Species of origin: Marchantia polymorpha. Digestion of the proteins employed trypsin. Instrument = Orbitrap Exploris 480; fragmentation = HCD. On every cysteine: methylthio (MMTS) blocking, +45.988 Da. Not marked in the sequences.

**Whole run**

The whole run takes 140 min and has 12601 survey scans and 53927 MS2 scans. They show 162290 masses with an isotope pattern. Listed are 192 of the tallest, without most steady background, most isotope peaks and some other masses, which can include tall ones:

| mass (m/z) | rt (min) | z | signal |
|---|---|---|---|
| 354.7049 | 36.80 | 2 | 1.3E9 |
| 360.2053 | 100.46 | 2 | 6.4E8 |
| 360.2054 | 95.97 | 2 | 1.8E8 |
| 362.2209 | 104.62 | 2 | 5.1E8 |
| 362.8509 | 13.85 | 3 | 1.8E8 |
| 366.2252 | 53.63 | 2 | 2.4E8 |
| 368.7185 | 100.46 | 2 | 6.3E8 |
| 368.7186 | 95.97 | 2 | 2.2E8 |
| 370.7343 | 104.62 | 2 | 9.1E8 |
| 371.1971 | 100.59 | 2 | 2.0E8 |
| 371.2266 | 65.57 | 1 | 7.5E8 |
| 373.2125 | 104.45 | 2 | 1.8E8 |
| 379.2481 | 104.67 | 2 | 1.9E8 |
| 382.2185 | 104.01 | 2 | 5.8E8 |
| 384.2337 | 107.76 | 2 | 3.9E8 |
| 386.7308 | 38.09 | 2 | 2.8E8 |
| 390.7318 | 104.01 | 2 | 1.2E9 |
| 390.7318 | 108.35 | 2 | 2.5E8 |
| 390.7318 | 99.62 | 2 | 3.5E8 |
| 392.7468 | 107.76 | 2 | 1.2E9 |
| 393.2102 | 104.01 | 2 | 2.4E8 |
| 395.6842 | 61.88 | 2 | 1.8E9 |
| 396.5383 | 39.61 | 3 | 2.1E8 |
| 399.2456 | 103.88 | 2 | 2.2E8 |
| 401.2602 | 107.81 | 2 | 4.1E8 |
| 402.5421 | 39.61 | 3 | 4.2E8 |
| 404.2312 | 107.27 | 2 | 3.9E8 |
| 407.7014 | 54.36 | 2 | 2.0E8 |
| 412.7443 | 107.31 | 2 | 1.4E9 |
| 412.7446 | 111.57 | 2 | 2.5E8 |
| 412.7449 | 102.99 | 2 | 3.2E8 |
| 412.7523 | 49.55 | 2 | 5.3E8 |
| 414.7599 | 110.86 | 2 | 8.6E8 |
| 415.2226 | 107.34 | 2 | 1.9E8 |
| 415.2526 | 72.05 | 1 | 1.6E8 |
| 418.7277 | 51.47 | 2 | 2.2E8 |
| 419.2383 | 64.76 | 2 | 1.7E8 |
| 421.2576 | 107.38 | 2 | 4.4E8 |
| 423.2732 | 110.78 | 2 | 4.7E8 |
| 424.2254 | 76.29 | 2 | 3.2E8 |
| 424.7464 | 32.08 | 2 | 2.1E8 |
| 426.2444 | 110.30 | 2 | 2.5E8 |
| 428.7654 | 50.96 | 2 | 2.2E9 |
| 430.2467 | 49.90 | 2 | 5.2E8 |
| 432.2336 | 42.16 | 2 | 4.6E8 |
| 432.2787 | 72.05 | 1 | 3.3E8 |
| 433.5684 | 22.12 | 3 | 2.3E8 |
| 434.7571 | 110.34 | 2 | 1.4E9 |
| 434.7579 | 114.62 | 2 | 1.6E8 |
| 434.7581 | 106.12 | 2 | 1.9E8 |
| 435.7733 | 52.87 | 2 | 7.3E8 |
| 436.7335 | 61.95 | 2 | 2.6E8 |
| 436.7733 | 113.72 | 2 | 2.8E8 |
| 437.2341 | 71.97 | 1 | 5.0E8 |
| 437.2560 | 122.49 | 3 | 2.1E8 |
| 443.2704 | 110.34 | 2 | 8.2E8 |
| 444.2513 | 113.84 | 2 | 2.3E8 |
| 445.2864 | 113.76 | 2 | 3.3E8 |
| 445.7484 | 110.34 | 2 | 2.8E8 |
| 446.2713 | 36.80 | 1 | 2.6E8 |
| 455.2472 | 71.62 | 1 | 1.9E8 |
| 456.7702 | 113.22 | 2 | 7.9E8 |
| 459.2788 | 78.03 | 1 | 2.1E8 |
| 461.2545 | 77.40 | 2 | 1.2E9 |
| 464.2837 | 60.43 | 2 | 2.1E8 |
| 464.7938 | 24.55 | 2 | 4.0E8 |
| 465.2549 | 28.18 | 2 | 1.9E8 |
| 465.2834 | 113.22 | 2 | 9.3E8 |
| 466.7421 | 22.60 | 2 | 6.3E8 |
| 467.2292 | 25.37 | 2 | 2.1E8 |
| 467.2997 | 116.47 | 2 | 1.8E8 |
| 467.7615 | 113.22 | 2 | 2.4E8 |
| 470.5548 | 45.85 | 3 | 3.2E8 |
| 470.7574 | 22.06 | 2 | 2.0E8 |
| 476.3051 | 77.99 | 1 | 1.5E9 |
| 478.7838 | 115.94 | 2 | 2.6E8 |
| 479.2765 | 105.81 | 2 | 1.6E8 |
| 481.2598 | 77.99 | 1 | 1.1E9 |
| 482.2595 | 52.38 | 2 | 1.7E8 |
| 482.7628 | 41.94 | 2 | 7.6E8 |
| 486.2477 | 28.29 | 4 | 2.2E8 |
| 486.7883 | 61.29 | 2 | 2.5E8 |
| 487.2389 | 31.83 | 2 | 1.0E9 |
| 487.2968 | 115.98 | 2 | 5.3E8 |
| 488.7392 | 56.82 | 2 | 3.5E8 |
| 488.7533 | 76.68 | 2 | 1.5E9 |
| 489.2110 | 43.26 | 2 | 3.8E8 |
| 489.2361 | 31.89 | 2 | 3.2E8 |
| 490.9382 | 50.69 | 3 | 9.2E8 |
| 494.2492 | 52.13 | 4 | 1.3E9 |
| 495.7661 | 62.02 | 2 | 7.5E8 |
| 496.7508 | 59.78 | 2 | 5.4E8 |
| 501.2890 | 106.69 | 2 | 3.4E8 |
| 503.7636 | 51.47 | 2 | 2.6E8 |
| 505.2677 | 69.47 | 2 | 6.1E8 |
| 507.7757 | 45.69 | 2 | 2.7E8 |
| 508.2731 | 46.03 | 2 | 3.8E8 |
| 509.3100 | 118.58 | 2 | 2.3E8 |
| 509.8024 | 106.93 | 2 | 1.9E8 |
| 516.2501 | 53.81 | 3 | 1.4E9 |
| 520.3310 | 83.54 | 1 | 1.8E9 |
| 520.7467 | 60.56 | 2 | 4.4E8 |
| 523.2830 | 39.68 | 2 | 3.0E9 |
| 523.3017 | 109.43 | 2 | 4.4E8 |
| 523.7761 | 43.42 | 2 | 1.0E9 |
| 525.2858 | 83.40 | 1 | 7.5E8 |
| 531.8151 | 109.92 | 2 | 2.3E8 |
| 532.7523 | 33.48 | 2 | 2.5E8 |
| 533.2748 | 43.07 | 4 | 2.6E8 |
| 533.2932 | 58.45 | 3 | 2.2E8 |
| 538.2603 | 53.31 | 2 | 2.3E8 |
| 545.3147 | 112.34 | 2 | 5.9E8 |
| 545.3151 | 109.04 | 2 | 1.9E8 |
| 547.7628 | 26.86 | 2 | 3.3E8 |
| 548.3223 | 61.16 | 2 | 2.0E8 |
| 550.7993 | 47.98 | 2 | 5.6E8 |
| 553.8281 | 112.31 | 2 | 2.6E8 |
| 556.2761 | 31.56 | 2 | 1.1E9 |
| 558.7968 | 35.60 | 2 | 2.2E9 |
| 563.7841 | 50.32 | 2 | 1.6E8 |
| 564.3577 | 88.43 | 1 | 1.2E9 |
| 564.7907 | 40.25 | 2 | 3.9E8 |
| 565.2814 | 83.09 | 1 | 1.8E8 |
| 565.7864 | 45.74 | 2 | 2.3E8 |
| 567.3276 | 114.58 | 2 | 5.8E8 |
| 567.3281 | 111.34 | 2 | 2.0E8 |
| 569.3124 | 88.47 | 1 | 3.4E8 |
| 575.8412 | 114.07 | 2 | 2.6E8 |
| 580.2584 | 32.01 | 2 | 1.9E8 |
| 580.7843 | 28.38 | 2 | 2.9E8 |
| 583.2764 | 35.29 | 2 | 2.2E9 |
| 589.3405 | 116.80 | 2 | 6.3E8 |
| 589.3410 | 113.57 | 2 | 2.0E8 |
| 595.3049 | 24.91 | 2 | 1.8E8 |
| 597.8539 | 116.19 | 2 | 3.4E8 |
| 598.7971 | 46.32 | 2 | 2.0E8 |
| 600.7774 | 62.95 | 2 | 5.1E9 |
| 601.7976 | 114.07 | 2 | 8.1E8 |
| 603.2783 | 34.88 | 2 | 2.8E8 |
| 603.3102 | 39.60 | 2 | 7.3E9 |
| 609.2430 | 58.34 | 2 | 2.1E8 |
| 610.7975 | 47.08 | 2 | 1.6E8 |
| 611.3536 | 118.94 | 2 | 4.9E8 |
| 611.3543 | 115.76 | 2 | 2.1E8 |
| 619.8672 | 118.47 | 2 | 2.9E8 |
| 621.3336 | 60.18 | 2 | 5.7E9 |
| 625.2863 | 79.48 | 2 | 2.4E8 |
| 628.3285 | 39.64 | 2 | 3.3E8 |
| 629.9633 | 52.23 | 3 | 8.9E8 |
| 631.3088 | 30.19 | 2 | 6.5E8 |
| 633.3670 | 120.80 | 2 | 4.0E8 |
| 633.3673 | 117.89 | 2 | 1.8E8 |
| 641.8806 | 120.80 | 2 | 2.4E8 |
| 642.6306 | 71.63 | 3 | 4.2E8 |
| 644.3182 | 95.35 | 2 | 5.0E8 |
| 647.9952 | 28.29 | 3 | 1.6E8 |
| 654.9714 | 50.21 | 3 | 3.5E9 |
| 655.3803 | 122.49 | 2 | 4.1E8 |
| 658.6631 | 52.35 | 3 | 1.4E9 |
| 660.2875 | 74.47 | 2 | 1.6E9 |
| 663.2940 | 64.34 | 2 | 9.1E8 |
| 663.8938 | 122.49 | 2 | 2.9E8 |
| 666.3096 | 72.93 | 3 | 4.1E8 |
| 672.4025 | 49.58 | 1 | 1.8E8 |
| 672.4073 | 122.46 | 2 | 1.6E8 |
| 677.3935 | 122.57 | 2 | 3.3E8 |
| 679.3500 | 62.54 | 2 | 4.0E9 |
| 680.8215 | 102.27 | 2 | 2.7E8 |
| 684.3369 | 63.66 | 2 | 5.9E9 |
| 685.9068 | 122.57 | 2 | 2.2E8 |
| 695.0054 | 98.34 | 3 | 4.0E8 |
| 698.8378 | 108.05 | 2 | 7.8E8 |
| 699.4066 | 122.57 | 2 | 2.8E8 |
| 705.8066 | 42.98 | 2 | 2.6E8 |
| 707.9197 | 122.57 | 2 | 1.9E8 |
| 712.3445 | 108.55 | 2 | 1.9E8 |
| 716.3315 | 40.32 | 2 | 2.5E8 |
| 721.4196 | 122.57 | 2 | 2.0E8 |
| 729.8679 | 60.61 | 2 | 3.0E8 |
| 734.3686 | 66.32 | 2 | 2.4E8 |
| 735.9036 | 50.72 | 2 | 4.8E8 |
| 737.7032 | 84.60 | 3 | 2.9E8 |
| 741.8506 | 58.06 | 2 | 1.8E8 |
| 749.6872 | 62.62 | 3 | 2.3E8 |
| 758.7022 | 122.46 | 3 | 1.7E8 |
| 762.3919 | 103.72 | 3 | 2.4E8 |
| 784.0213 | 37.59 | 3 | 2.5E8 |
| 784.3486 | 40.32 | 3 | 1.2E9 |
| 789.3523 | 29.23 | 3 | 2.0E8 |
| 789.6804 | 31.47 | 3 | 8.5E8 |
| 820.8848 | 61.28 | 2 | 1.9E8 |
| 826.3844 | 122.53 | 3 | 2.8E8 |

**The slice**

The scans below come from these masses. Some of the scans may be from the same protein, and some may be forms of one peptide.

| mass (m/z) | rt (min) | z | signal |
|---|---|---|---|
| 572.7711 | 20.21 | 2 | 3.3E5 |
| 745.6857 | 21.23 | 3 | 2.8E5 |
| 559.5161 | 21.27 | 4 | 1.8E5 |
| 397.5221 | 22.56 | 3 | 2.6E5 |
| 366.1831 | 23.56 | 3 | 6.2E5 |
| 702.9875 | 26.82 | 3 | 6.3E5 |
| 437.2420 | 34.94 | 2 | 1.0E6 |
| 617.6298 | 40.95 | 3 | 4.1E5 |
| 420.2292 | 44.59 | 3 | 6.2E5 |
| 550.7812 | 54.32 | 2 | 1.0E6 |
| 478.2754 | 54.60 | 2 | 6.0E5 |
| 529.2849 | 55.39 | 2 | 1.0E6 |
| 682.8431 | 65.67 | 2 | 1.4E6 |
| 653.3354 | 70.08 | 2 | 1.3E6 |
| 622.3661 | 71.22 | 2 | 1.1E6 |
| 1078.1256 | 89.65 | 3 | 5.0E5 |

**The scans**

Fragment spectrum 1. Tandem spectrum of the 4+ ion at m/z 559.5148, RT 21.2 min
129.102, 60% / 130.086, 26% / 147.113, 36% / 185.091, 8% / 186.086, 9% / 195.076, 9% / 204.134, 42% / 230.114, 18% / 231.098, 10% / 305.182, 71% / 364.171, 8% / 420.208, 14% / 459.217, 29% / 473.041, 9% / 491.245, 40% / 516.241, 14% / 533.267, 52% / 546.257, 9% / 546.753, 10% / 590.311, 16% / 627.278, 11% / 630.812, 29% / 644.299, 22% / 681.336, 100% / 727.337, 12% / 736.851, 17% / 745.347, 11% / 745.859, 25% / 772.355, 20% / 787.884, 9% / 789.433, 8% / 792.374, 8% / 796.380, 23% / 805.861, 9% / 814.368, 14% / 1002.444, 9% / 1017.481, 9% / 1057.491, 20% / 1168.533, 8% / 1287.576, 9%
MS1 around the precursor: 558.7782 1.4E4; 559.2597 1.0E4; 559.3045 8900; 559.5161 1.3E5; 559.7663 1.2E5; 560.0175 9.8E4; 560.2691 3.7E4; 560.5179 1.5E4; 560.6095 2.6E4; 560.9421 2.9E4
Best hit: KTNDGQTETSRPQSDVADTGK
Match probability: 99%
Protein: Vacuolar protein sorting-associated protein 54 C-terminal domain-containing protein (Mp_5g09490, A0AAF6BGL7)
Ion assignments:
147.113  y1
204.134  y2
305.182  y3
420.208  y4
491.245  y5
590.311  y6
792.374  y8
1017.481  y10
630.812  y12^2
681.336  y13^2
745.859  y14^2
796.380  y15^2
459.217  b4
230.114  b4^2
516.241  b5
644.299  b6
745.347  b7
129.102  y1-18
130.086  y1-17
736.851  y14-18^2
627.278  b6-17
727.337  b7-18
364.171  b7-18^2
814.368  b15-18^2
186.086  internal GQ
231.098  internal TE

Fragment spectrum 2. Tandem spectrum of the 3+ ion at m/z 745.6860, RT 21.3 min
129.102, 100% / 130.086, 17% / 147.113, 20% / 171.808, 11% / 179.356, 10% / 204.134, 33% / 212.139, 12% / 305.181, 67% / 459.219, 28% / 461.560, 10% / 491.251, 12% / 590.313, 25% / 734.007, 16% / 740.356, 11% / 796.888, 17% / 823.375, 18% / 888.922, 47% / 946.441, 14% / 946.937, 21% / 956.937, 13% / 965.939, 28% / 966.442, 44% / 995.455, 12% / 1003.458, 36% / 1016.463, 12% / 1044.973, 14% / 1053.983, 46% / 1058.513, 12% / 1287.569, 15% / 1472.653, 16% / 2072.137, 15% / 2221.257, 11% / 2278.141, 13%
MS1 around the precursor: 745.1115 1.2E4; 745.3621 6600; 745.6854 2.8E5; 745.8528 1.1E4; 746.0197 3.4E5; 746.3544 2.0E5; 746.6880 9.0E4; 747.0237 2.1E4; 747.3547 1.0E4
The same neutral mass as scan 1, in a different charge state and at about the same time. The peaks in common include that scan's b4, y1, y2, y3, y5 and y6.
Best hit: KTNDGQTETSRPQSDVADTGK
Match probability: 90%
Protein: Vacuolar protein sorting-associated protein 54 C-terminal domain-containing protein (Mp_5g09490, A0AAF6BGL7)
Ion assignments:
147.113  y1
204.134  y2
305.181  y3
491.251  y5
590.313  y6
888.922  y17^2
946.441  y18^2
1003.458  y19^2
1053.983  y20^2
459.219  b4
823.375  b15^2
965.939  b18^2
1016.463  b19^2
1044.973  b20^2
129.102  y1-18
130.086  y1-17
212.139  b2-18
956.937  b18-18^2
946.937  y18^2+i
966.442  b18^2+i

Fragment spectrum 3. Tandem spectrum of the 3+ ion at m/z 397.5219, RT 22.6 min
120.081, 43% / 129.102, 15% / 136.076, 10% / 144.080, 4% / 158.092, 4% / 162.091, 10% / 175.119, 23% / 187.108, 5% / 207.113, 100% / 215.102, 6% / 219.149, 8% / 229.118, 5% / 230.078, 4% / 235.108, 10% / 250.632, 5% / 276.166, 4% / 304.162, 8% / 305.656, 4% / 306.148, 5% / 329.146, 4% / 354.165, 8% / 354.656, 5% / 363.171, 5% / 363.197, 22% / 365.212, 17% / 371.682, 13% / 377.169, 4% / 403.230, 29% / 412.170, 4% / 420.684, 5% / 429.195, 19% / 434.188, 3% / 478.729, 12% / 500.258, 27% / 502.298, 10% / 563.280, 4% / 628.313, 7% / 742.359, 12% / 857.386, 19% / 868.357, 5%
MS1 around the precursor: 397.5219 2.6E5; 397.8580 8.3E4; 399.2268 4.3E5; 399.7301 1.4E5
Best hit: SFVDNQHSTR
Match probability: 99%
Protein: Vacuolar protein sorting-associated protein 54 C-terminal domain-containing protein (Mp_5g09490, A0AAF6BGL7)
Ion assignments:
175.119  y1
276.166  y2
363.197  y3
500.258  y4
250.632  y4^2
628.313  y5
742.359  y6
371.682  y6^2
857.386  y7
429.195  y7^2
478.729  y8^2
235.108  b2
158.092  y1-17
305.656  y5-18^2
306.148  y5-17^2
363.171  y6-17^2
420.684  y7-17^2
207.113  a2
187.108  internal VD-28
215.102  internal VD
230.078  internal DN
329.146  internal VDN
120.081  imm(F)

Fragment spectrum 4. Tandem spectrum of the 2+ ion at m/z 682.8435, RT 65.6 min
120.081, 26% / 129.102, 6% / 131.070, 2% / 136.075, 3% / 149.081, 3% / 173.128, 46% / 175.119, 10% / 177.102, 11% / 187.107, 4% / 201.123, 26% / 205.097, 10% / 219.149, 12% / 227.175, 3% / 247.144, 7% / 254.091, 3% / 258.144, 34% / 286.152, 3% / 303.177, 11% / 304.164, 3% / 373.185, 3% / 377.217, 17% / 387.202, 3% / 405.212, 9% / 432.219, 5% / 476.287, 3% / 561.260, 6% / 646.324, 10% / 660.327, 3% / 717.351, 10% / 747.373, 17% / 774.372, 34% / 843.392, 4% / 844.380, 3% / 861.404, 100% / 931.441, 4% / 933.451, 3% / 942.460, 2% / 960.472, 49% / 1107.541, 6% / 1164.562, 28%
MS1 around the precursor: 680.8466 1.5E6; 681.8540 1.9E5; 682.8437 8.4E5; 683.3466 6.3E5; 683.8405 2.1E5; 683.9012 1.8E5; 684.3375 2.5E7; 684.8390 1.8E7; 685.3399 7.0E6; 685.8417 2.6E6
Best hit: SLGFVSGGVEEQR
Match probability: 99%
Protein: Pre-mRNA-splicing factor SYF1 (AXG93_2036s1020, A0A176VVV3)
Ion assignments:
175.119  y1
303.177  y2
432.219  y3
561.260  y4
660.327  y5
717.351  y6
774.372  y7
861.404  y8
960.472  y9
1107.541  y10
1164.562  y11
201.123  b2
258.144  b3
405.212  b4
286.152  y2-17
843.392  y8-18
844.380  y8-17
942.460  y9-18
387.202  b4-18
173.128  a2
377.217  a4
177.102  internal GF-28
187.107  internal VS
205.097  internal GF
219.149  internal FV-28
247.144  internal FV
304.164  internal GFV
120.081  imm(F)

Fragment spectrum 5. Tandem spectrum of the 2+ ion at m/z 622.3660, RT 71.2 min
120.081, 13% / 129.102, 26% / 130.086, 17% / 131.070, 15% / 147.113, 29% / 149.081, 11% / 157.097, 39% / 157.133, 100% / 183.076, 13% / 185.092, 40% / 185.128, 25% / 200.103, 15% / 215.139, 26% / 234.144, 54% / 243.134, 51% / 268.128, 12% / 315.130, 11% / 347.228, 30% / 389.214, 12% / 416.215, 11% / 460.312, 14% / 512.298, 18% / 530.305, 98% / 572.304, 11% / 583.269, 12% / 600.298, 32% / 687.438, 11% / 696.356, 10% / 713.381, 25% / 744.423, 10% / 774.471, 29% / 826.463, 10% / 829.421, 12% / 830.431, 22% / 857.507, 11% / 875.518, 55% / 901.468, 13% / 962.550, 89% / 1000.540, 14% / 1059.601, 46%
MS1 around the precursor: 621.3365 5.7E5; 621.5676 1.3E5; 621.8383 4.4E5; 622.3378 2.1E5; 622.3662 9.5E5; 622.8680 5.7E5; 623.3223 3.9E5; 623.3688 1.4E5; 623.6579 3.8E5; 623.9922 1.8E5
Best hit: ALPSTSNLIISK
Match probability: 99%
Protein: Vacuolar protein sorting-associated protein 54 C-terminal domain-containing protein (Mp_5g09490, A0AAF6BGL7)
Ion assignments:
147.113  y1
234.144  y2
347.228  y3
460.312  y4
687.438  y6
774.471  y7
875.518  y8
962.550  y9
1059.601  y10
530.305  y10^2
185.128  b2
129.102  y1-18
130.086  y1-17
857.507  y8-18
157.133  a2
157.097  internal PS-28
185.092  internal PS
416.215  internal TSNL
600.298  internal PSTSNL

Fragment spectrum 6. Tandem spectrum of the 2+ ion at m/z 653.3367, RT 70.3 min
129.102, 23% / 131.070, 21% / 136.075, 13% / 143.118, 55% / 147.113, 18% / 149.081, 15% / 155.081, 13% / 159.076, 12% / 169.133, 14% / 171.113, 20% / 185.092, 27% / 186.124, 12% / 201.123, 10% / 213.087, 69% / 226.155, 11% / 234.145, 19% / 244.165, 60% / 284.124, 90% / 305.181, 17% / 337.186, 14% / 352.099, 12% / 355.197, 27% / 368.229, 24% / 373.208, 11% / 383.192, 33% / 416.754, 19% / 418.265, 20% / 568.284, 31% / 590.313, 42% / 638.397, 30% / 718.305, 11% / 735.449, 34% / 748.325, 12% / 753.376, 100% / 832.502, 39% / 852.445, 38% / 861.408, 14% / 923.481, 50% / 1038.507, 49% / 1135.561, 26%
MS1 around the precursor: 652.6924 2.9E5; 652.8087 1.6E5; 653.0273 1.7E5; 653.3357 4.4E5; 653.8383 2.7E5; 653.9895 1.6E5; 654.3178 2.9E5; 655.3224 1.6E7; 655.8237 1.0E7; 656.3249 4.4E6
Best hit: AVPDAVYGDLASK
Match probability: 99%
Protein: Pre-mRNA-splicing factor SYF1 (AXG93_2036s1020, A0A176VVV3)
Ion assignments:
147.113  y1
234.145  y2
305.181  y3
418.265  y4
590.313  y6
753.376  y7
852.445  y8
923.481  y9
1038.507  y10
1135.561  y11
568.284  y11^2
171.113  b2
383.192  b4
129.102  y1-18
143.118  a2
355.197  a4
159.076  internal AS
185.092  internal PD-28
213.087  internal PD
284.124  internal PDA
136.075  imm(Y)

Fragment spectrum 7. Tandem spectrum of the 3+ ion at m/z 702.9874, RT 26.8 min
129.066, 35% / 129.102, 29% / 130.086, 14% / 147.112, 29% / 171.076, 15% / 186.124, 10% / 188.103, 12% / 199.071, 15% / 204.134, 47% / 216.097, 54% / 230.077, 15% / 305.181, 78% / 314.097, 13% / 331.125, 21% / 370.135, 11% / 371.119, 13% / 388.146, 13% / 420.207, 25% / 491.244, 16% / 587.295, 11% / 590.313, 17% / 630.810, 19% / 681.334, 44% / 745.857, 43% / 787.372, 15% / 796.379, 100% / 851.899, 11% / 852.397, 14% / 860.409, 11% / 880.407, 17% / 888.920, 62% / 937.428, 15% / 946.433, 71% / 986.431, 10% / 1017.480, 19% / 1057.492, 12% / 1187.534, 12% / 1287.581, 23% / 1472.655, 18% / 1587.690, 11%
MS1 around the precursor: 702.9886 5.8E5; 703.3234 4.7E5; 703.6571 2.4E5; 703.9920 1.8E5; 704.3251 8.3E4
Against scan 1, the neutral mass is about 128.09 Da lighter. The peaks in common include scan 1's y4, y5, y6, y10, y12^2, y13^2, y14^2 and y15^2. Shifted by that mass: that scan's b4 to 331.125 (b3 here), b5 to 388.146 (b4 here).
Best hit: TNDGQTETSRPQSDVADTGK
Match probability: 99%
Protein: Vacuolar protein sorting-associated protein 54 C-terminal domain-containing protein (Mp_5g09490, A0AAF6BGL7)
Ion assignments:
147.112  y1
204.134  y2
305.181  y3
420.207  y4
491.244  y5
590.313  y6
1017.480  y10
587.295  y11^2
630.810  y12^2
681.334  y13^2
745.857  y14^2
796.379  y15^2
860.409  y16^2
888.920  y17^2
946.433  y18^2
216.097  b2
331.125  b3
388.146  b4
1187.534  b11
129.102  y1-18
130.086  y1-17
186.124  y2-18
787.372  y15-18^2
851.899  y16-17^2
880.407  y17-17^2
937.428  y18-18^2
199.071  b2-17
314.097  b3-17
370.135  b4-18
371.119  b4-17
188.103  a2
230.077  internal ND
852.397  y16-17^2+i

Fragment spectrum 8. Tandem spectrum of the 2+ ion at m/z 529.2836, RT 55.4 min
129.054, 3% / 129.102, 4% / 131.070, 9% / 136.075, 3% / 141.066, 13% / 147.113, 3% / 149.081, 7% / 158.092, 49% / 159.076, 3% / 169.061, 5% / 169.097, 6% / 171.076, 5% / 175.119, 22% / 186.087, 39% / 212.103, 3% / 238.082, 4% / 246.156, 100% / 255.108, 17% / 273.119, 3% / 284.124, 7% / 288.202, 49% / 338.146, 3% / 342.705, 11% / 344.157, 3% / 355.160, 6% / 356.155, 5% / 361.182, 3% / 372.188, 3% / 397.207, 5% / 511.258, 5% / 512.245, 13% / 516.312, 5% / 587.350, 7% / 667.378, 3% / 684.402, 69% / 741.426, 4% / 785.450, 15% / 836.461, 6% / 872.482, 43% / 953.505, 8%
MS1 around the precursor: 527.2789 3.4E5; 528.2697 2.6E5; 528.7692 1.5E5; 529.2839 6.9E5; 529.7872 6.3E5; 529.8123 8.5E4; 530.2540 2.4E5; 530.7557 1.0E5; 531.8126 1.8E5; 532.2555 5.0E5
Best hit: NASTPALDLR
Match probability: 99%
Protein: NECAP PHear domain-containing protein (MARPO_0012s0162, A0A2R6XJF9)
Ion assignments:
175.119  y1
288.202  y2
516.312  y4
587.350  y5
684.402  y6
342.705  y6^2
785.450  y7
872.482  y8
186.087  b2
273.119  b3
667.378  y6-17
169.061  b2-17
255.108  b3-18
356.155  b4-18
158.092  a2
141.066  internal AS-18
159.076  internal AS
169.097  internal PA
397.207  internal PALD

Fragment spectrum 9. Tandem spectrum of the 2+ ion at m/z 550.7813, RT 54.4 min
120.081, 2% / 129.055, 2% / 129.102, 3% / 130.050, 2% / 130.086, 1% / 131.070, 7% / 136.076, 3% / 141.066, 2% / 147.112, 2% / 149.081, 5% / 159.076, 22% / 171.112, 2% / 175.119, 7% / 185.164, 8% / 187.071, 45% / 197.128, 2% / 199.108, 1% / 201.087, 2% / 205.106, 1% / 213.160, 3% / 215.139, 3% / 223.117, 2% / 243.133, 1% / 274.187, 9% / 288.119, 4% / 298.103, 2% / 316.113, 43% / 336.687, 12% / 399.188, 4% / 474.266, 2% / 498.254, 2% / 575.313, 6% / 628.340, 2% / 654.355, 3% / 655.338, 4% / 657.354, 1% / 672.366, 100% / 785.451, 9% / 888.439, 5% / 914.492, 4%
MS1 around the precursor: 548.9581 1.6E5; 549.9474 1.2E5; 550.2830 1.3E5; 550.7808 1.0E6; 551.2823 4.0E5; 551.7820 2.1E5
Best hit: DAEIPTAEVR
Match probability: 99%
Protein: CCHC-type domain-containing protein (Mp_4g09180, A0AAF6B802)
Ion assignments:
175.119  y1
274.187  y2
474.266  y4
575.313  y5
672.366  y6
336.687  y6^2
785.451  y7
914.492  y8
187.071  b2
316.113  b3
654.355  y6-18
655.338  y6-17
298.103  b3-18
159.076  a2
288.119  a3
171.112  internal PT-28
199.108  internal PT
201.087  internal AE
215.139  internal EI-28
243.133  internal EI
399.188  internal PTAE
498.254  internal PTAEV

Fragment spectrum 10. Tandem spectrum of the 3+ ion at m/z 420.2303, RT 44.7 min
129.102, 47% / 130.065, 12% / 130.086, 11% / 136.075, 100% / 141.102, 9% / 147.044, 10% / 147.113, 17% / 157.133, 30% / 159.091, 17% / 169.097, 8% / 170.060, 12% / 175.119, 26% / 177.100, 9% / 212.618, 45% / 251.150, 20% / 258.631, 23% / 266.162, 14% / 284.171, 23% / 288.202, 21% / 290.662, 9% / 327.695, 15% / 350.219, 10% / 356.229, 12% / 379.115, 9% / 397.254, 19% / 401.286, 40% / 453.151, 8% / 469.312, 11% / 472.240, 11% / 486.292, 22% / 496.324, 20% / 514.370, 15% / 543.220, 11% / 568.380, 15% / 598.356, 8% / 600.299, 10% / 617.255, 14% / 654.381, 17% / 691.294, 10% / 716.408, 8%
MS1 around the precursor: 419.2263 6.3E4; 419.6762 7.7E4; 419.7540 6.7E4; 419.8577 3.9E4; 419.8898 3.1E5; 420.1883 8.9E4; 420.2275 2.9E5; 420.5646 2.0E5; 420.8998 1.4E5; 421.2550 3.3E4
Best hit: DKIDAGYVLHK
Match probability: 99%
Protein: RING-type E3 ubiquitin transferase (Mp_6g01260, A0AAF6BMB9)
Ion assignments:
147.113  y1
284.171  y2
397.254  y3
496.324  y4
716.408  y6
472.240  b4
600.299  b6
129.102  y1-18
130.086  y1-17
266.162  y2-18
350.219  internal VLH
136.075  imm(Y)

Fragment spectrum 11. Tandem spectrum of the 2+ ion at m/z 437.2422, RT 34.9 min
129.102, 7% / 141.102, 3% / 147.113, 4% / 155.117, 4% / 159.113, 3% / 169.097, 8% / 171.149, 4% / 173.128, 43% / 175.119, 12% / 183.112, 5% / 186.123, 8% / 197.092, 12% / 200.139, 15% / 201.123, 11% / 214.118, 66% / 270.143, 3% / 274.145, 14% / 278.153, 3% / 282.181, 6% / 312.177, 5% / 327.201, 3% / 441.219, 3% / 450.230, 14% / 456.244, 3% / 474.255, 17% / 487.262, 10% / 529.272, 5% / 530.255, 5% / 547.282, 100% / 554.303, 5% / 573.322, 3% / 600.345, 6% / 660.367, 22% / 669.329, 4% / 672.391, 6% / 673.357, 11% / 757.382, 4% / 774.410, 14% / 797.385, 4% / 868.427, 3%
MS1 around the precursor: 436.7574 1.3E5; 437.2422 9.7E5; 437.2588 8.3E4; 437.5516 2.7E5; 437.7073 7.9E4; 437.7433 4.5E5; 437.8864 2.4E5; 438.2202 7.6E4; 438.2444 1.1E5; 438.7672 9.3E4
Best hit: VNLPSSTR
Match probability: 99%
Protein: NECAP PHear domain-containing protein (MARPO_0012s0162, A0A2R6XJF9)
Ion assignments:
175.119  y1
450.230  y4
547.282  y5
274.145  y5^2
660.367  y6
774.410  y7
214.118  b2
327.201  b3
529.272  y5-18
530.255  y5-17
757.382  y7-17
197.092  b2-17
186.123  a2

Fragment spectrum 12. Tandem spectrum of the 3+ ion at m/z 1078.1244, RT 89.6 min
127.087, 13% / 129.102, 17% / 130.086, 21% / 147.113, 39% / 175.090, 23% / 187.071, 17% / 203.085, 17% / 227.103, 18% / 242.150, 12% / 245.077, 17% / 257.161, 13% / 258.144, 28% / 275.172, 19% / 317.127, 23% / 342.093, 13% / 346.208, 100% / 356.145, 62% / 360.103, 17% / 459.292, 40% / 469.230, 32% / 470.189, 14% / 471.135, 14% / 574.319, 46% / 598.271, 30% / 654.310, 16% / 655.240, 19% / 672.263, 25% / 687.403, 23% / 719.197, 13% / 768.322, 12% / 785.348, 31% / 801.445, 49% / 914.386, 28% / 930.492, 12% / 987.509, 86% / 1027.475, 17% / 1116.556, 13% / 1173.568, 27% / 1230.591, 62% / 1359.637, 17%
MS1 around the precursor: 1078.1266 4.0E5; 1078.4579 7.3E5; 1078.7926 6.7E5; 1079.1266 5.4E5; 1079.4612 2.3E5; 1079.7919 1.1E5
Best hit: AMNPEEIELQEDDEDDEGGEGENLDIAQK
Match probability: 99%
Protein: Pre-mRNA-splicing factor SYF1 (AXG93_2036s1020, A0A176VVV3)
Ion assignments:
147.113  y1
275.172  y2
346.208  y3
459.292  y4
574.319  y5
687.403  y6
801.445  y7
930.492  y8
987.509  y9
1116.556  y10
1173.568  y11
1230.591  y12
1359.637  y13
203.085  b2
317.127  b3
672.263  b6
785.348  b7
914.386  b8
1027.475  b9
129.102  y1-18
130.086  y1-17
257.161  y2-18
258.144  y2-17
655.240  b6-17
768.322  b7-17
175.090  a2
187.071  internal EG
227.103  internal PE
242.150  internal LQ
245.077  internal ED
342.093  internal EDD-18
356.145  internal PEE
360.103  internal EDD
469.230  internal PEEI
470.189  internal NPEE
598.271  internal PEEIE

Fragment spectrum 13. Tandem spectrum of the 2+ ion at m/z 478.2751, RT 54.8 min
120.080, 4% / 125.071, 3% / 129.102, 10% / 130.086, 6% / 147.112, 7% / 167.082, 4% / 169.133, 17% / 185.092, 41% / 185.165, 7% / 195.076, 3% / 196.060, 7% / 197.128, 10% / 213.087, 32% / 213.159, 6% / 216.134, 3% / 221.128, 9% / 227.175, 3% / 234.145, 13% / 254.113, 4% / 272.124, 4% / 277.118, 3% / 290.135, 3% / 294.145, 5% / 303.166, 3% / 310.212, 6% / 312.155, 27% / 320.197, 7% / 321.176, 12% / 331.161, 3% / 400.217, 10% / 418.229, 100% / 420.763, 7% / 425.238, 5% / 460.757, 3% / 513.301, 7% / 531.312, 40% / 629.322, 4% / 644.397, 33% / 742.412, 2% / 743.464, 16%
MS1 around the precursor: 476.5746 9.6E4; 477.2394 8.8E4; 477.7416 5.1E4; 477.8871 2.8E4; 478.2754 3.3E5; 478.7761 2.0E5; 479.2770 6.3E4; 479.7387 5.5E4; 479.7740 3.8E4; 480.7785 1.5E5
Best hit: DPVILPSSK
Match probability: 99%
Protein: RING-type E3 ubiquitin transferase (Mp_6g01260, A0AAF6BMB9)
Ion assignments:
147.112  y1
234.145  y2
321.176  y3
418.229  y4
531.312  y5
644.397  y6
743.464  y7
420.763  y8^2
213.087  b2
312.155  b3
425.238  b4
129.102  y1-18
130.086  y1-17
216.134  y2-18
303.166  y3-18
400.217  y4-18
513.301  y5-18
195.076  b2-18
294.145  b3-18
185.092  a2
169.133  internal PV-28
185.165  internal VI-28
197.128  internal PV
213.159  internal VI
227.175  internal IL
254.113  internal PSS-18
272.124  internal PSS
310.212  internal PVI

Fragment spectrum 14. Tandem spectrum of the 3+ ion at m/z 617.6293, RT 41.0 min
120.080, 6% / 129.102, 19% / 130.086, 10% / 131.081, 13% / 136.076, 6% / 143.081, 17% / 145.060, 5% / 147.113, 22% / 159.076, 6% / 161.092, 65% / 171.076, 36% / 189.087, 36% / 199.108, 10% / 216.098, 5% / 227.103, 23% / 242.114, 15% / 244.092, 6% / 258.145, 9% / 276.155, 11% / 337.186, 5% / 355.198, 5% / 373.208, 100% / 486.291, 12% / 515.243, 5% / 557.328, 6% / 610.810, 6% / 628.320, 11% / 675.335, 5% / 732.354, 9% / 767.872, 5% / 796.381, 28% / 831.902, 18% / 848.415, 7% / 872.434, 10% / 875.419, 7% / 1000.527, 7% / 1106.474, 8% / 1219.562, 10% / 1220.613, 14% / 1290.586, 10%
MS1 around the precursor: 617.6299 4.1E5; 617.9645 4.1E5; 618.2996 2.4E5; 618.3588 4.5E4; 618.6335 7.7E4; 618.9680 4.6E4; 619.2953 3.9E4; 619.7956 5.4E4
Best hit: TSAGANEGYKDEAALPEK
Match probability: 99%
Protein: CCHC-type domain-containing protein (Mp_4g09180, A0AAF6B802)
Ion assignments:
147.113  y1
276.155  y2
373.208  y3
486.291  y4
557.328  y5
872.434  y8
1000.527  y9
1220.613  y11
610.810  y11^2
675.335  y12^2
732.354  y13^2
767.872  y14^2
796.381  y15^2
831.902  y16^2
875.419  y17^2
189.087  b2
129.102  y1-18
130.086  y1-17
258.145  y2-18
355.198  y3-18
171.076  b2-18
242.114  b3-18
161.092  a2
131.081  internal SA-28
143.081  internal AA
159.076  internal SA
199.108  internal PE-28
216.098  internal SAG
227.103  internal PE
244.092  internal NE
136.076  imm(Y)

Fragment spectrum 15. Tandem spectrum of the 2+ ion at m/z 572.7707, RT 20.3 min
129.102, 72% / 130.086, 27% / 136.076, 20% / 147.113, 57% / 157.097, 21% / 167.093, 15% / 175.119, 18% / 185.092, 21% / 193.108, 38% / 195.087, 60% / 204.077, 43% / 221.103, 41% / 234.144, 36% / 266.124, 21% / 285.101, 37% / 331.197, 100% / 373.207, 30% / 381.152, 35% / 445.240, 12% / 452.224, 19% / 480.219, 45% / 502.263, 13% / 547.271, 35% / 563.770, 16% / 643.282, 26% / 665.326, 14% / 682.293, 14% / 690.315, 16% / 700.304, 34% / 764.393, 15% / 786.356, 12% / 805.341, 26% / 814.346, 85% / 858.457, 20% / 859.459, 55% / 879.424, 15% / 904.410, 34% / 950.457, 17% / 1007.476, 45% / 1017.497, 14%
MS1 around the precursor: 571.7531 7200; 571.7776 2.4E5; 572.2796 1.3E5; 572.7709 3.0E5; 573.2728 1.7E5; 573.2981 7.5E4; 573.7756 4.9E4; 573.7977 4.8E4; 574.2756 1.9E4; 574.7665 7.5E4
Best hit: HGADVYGNPSK
Match probability: 99%
Protein: Vacuolar protein sorting-associated protein 54 C-terminal domain-containing protein (Mp_5g09490, A0AAF6BGL7)
Ion assignments:
147.113  y1
234.144  y2
331.197  y3
445.240  y4
502.263  y5
665.326  y6
764.393  y7
879.424  y8
950.457  y9
1007.476  y10
195.087  b2
266.124  b3
381.152  b4
480.219  b5
643.282  b6
700.304  b7
814.346  b8
129.102  y1-18
130.086  y1-17
682.293  b7-18
167.093  a2
452.224  a5
786.356  a8
563.770  parent-18^2
157.097  internal PS-28
185.092  internal PS
136.076  imm(Y)

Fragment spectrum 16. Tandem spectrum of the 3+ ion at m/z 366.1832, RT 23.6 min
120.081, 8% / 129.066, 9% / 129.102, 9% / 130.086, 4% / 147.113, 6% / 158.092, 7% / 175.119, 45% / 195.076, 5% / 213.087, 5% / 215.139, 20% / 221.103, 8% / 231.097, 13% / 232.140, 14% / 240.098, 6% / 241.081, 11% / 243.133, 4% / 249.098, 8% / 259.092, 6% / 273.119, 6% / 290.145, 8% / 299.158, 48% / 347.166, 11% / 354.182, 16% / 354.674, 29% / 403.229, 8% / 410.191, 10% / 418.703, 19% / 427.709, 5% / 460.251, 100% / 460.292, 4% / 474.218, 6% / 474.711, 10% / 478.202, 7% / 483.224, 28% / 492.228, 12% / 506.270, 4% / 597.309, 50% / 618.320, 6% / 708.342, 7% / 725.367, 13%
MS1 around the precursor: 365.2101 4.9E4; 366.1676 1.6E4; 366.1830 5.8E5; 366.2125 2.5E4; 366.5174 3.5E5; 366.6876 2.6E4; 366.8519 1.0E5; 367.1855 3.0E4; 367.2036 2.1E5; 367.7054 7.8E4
Best hit: LEEQHGLDR
Match probability: 99%
Protein: Pre-mRNA-splicing factor SYF1 (AXG93_2036s1020, A0A176VVV3)
Ion assignments:
175.119  y1
290.145  y2
403.229  y3
460.251  y4
597.309  y5
299.158  y5^2
725.367  y6
427.709  y7^2
492.228  y8^2
243.133  b2
158.092  y1-17
273.119  y2-17
708.342  y6-17
354.182  y6-18^2
354.674  y6-17^2
418.703  y7-18^2
483.224  y8-18^2
215.139  a2
231.097  internal EE-28
241.081  internal EE-18
259.092  internal EE

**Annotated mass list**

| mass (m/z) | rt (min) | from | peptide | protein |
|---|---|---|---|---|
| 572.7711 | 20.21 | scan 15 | HGADVYGNPSK | Vacuolar protein sorting-associated protein 54 C-terminal domain-containing protein (A0AAF6BGL7) |
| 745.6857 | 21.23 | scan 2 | KTNDGQTETSRPQSDVADTGK | Vacuolar protein sorting-associated protein 54 C-terminal domain-containing protein (A0AAF6BGL7) |
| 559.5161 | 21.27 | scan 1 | KTNDGQTETSRPQSDVADTGK | Vacuolar protein sorting-associated protein 54 C-terminal domain-containing protein (A0AAF6BGL7) |
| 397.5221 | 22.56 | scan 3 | SFVDNQHSTR | Vacuolar protein sorting-associated protein 54 C-terminal domain-containing protein (A0AAF6BGL7) |
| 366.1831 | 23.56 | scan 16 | LEEQHGLDR | Pre-mRNA-splicing factor SYF1 (A0A176VVV3) |
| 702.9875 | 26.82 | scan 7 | TNDGQTETSRPQSDVADTGK | Vacuolar protein sorting-associated protein 54 C-terminal domain-containing protein (A0AAF6BGL7) |
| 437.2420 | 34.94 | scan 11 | VNLPSSTR | NECAP PHear domain-containing protein (A0A2R6XJF9) |
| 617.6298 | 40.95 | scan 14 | TSAGANEGYKDEAALPEK | CCHC-type domain-containing protein (A0AAF6B802) |
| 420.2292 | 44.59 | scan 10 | DKIDAGYVLHK | RING-type E3 ubiquitin transferase (A0AAF6BMB9) |
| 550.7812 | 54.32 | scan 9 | DAEIPTAEVR | CCHC-type domain-containing protein (A0AAF6B802) |
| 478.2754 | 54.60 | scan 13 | DPVILPSSK | RING-type E3 ubiquitin transferase (A0AAF6BMB9) |
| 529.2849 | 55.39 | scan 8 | NASTPALDLR | NECAP PHear domain-containing protein (A0A2R6XJF9) |
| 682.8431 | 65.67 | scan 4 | SLGFVSGGVEEQR | Pre-mRNA-splicing factor SYF1 (A0A176VVV3) |
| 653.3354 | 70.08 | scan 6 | AVPDAVYGDLASK | Pre-mRNA-splicing factor SYF1 (A0A176VVV3) |
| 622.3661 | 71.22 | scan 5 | ALPSTSNLIISK | Vacuolar protein sorting-associated protein 54 C-terminal domain-containing protein (A0AAF6BGL7) |
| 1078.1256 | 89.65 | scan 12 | AMNPEEIELQEDDEDDEGGEGENLDIAQK | Pre-mRNA-splicing factor SYF1 (A0A176VVV3) |

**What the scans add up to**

- Scans 1, 2, 3, 5, 7 and 15: 5 peptides of Vacuolar protein sorting-associated protein 54 C-terminal domain-containing protein (Mp_5g09490, A0AAF6BGL7). These scans cover residues 10-20, 568-579, 669-678 and 795-815 of its 1140 residues.
- Scans 4, 6, 12 and 16: 4 peptides of Pre-mRNA-splicing factor SYF1 (AXG93_2036s1020, A0A176VVV3). These scans cover residues 638-646, 829-841 and 849-890 of its 920 residues.
- Scans 8 and 11: 2 peptides of NECAP PHear domain-containing protein (MARPO_0012s0162, A0A2R6XJF9). These scans cover residues 150-159 and 261-268 of its 281 residues.
- Scans 9 and 14: 2 peptides of CCHC-type domain-containing protein (Mp_4g09180, A0AAF6B802). These scans cover residues 131-140 and 524-541 of its 606 residues.
- Scans 10 and 13: 2 peptides of RING-type E3 ubiquitin transferase (Mp_6g01260, A0AAF6BMB9). These scans cover residues 389-399 and 970-978 of its 1027 residues.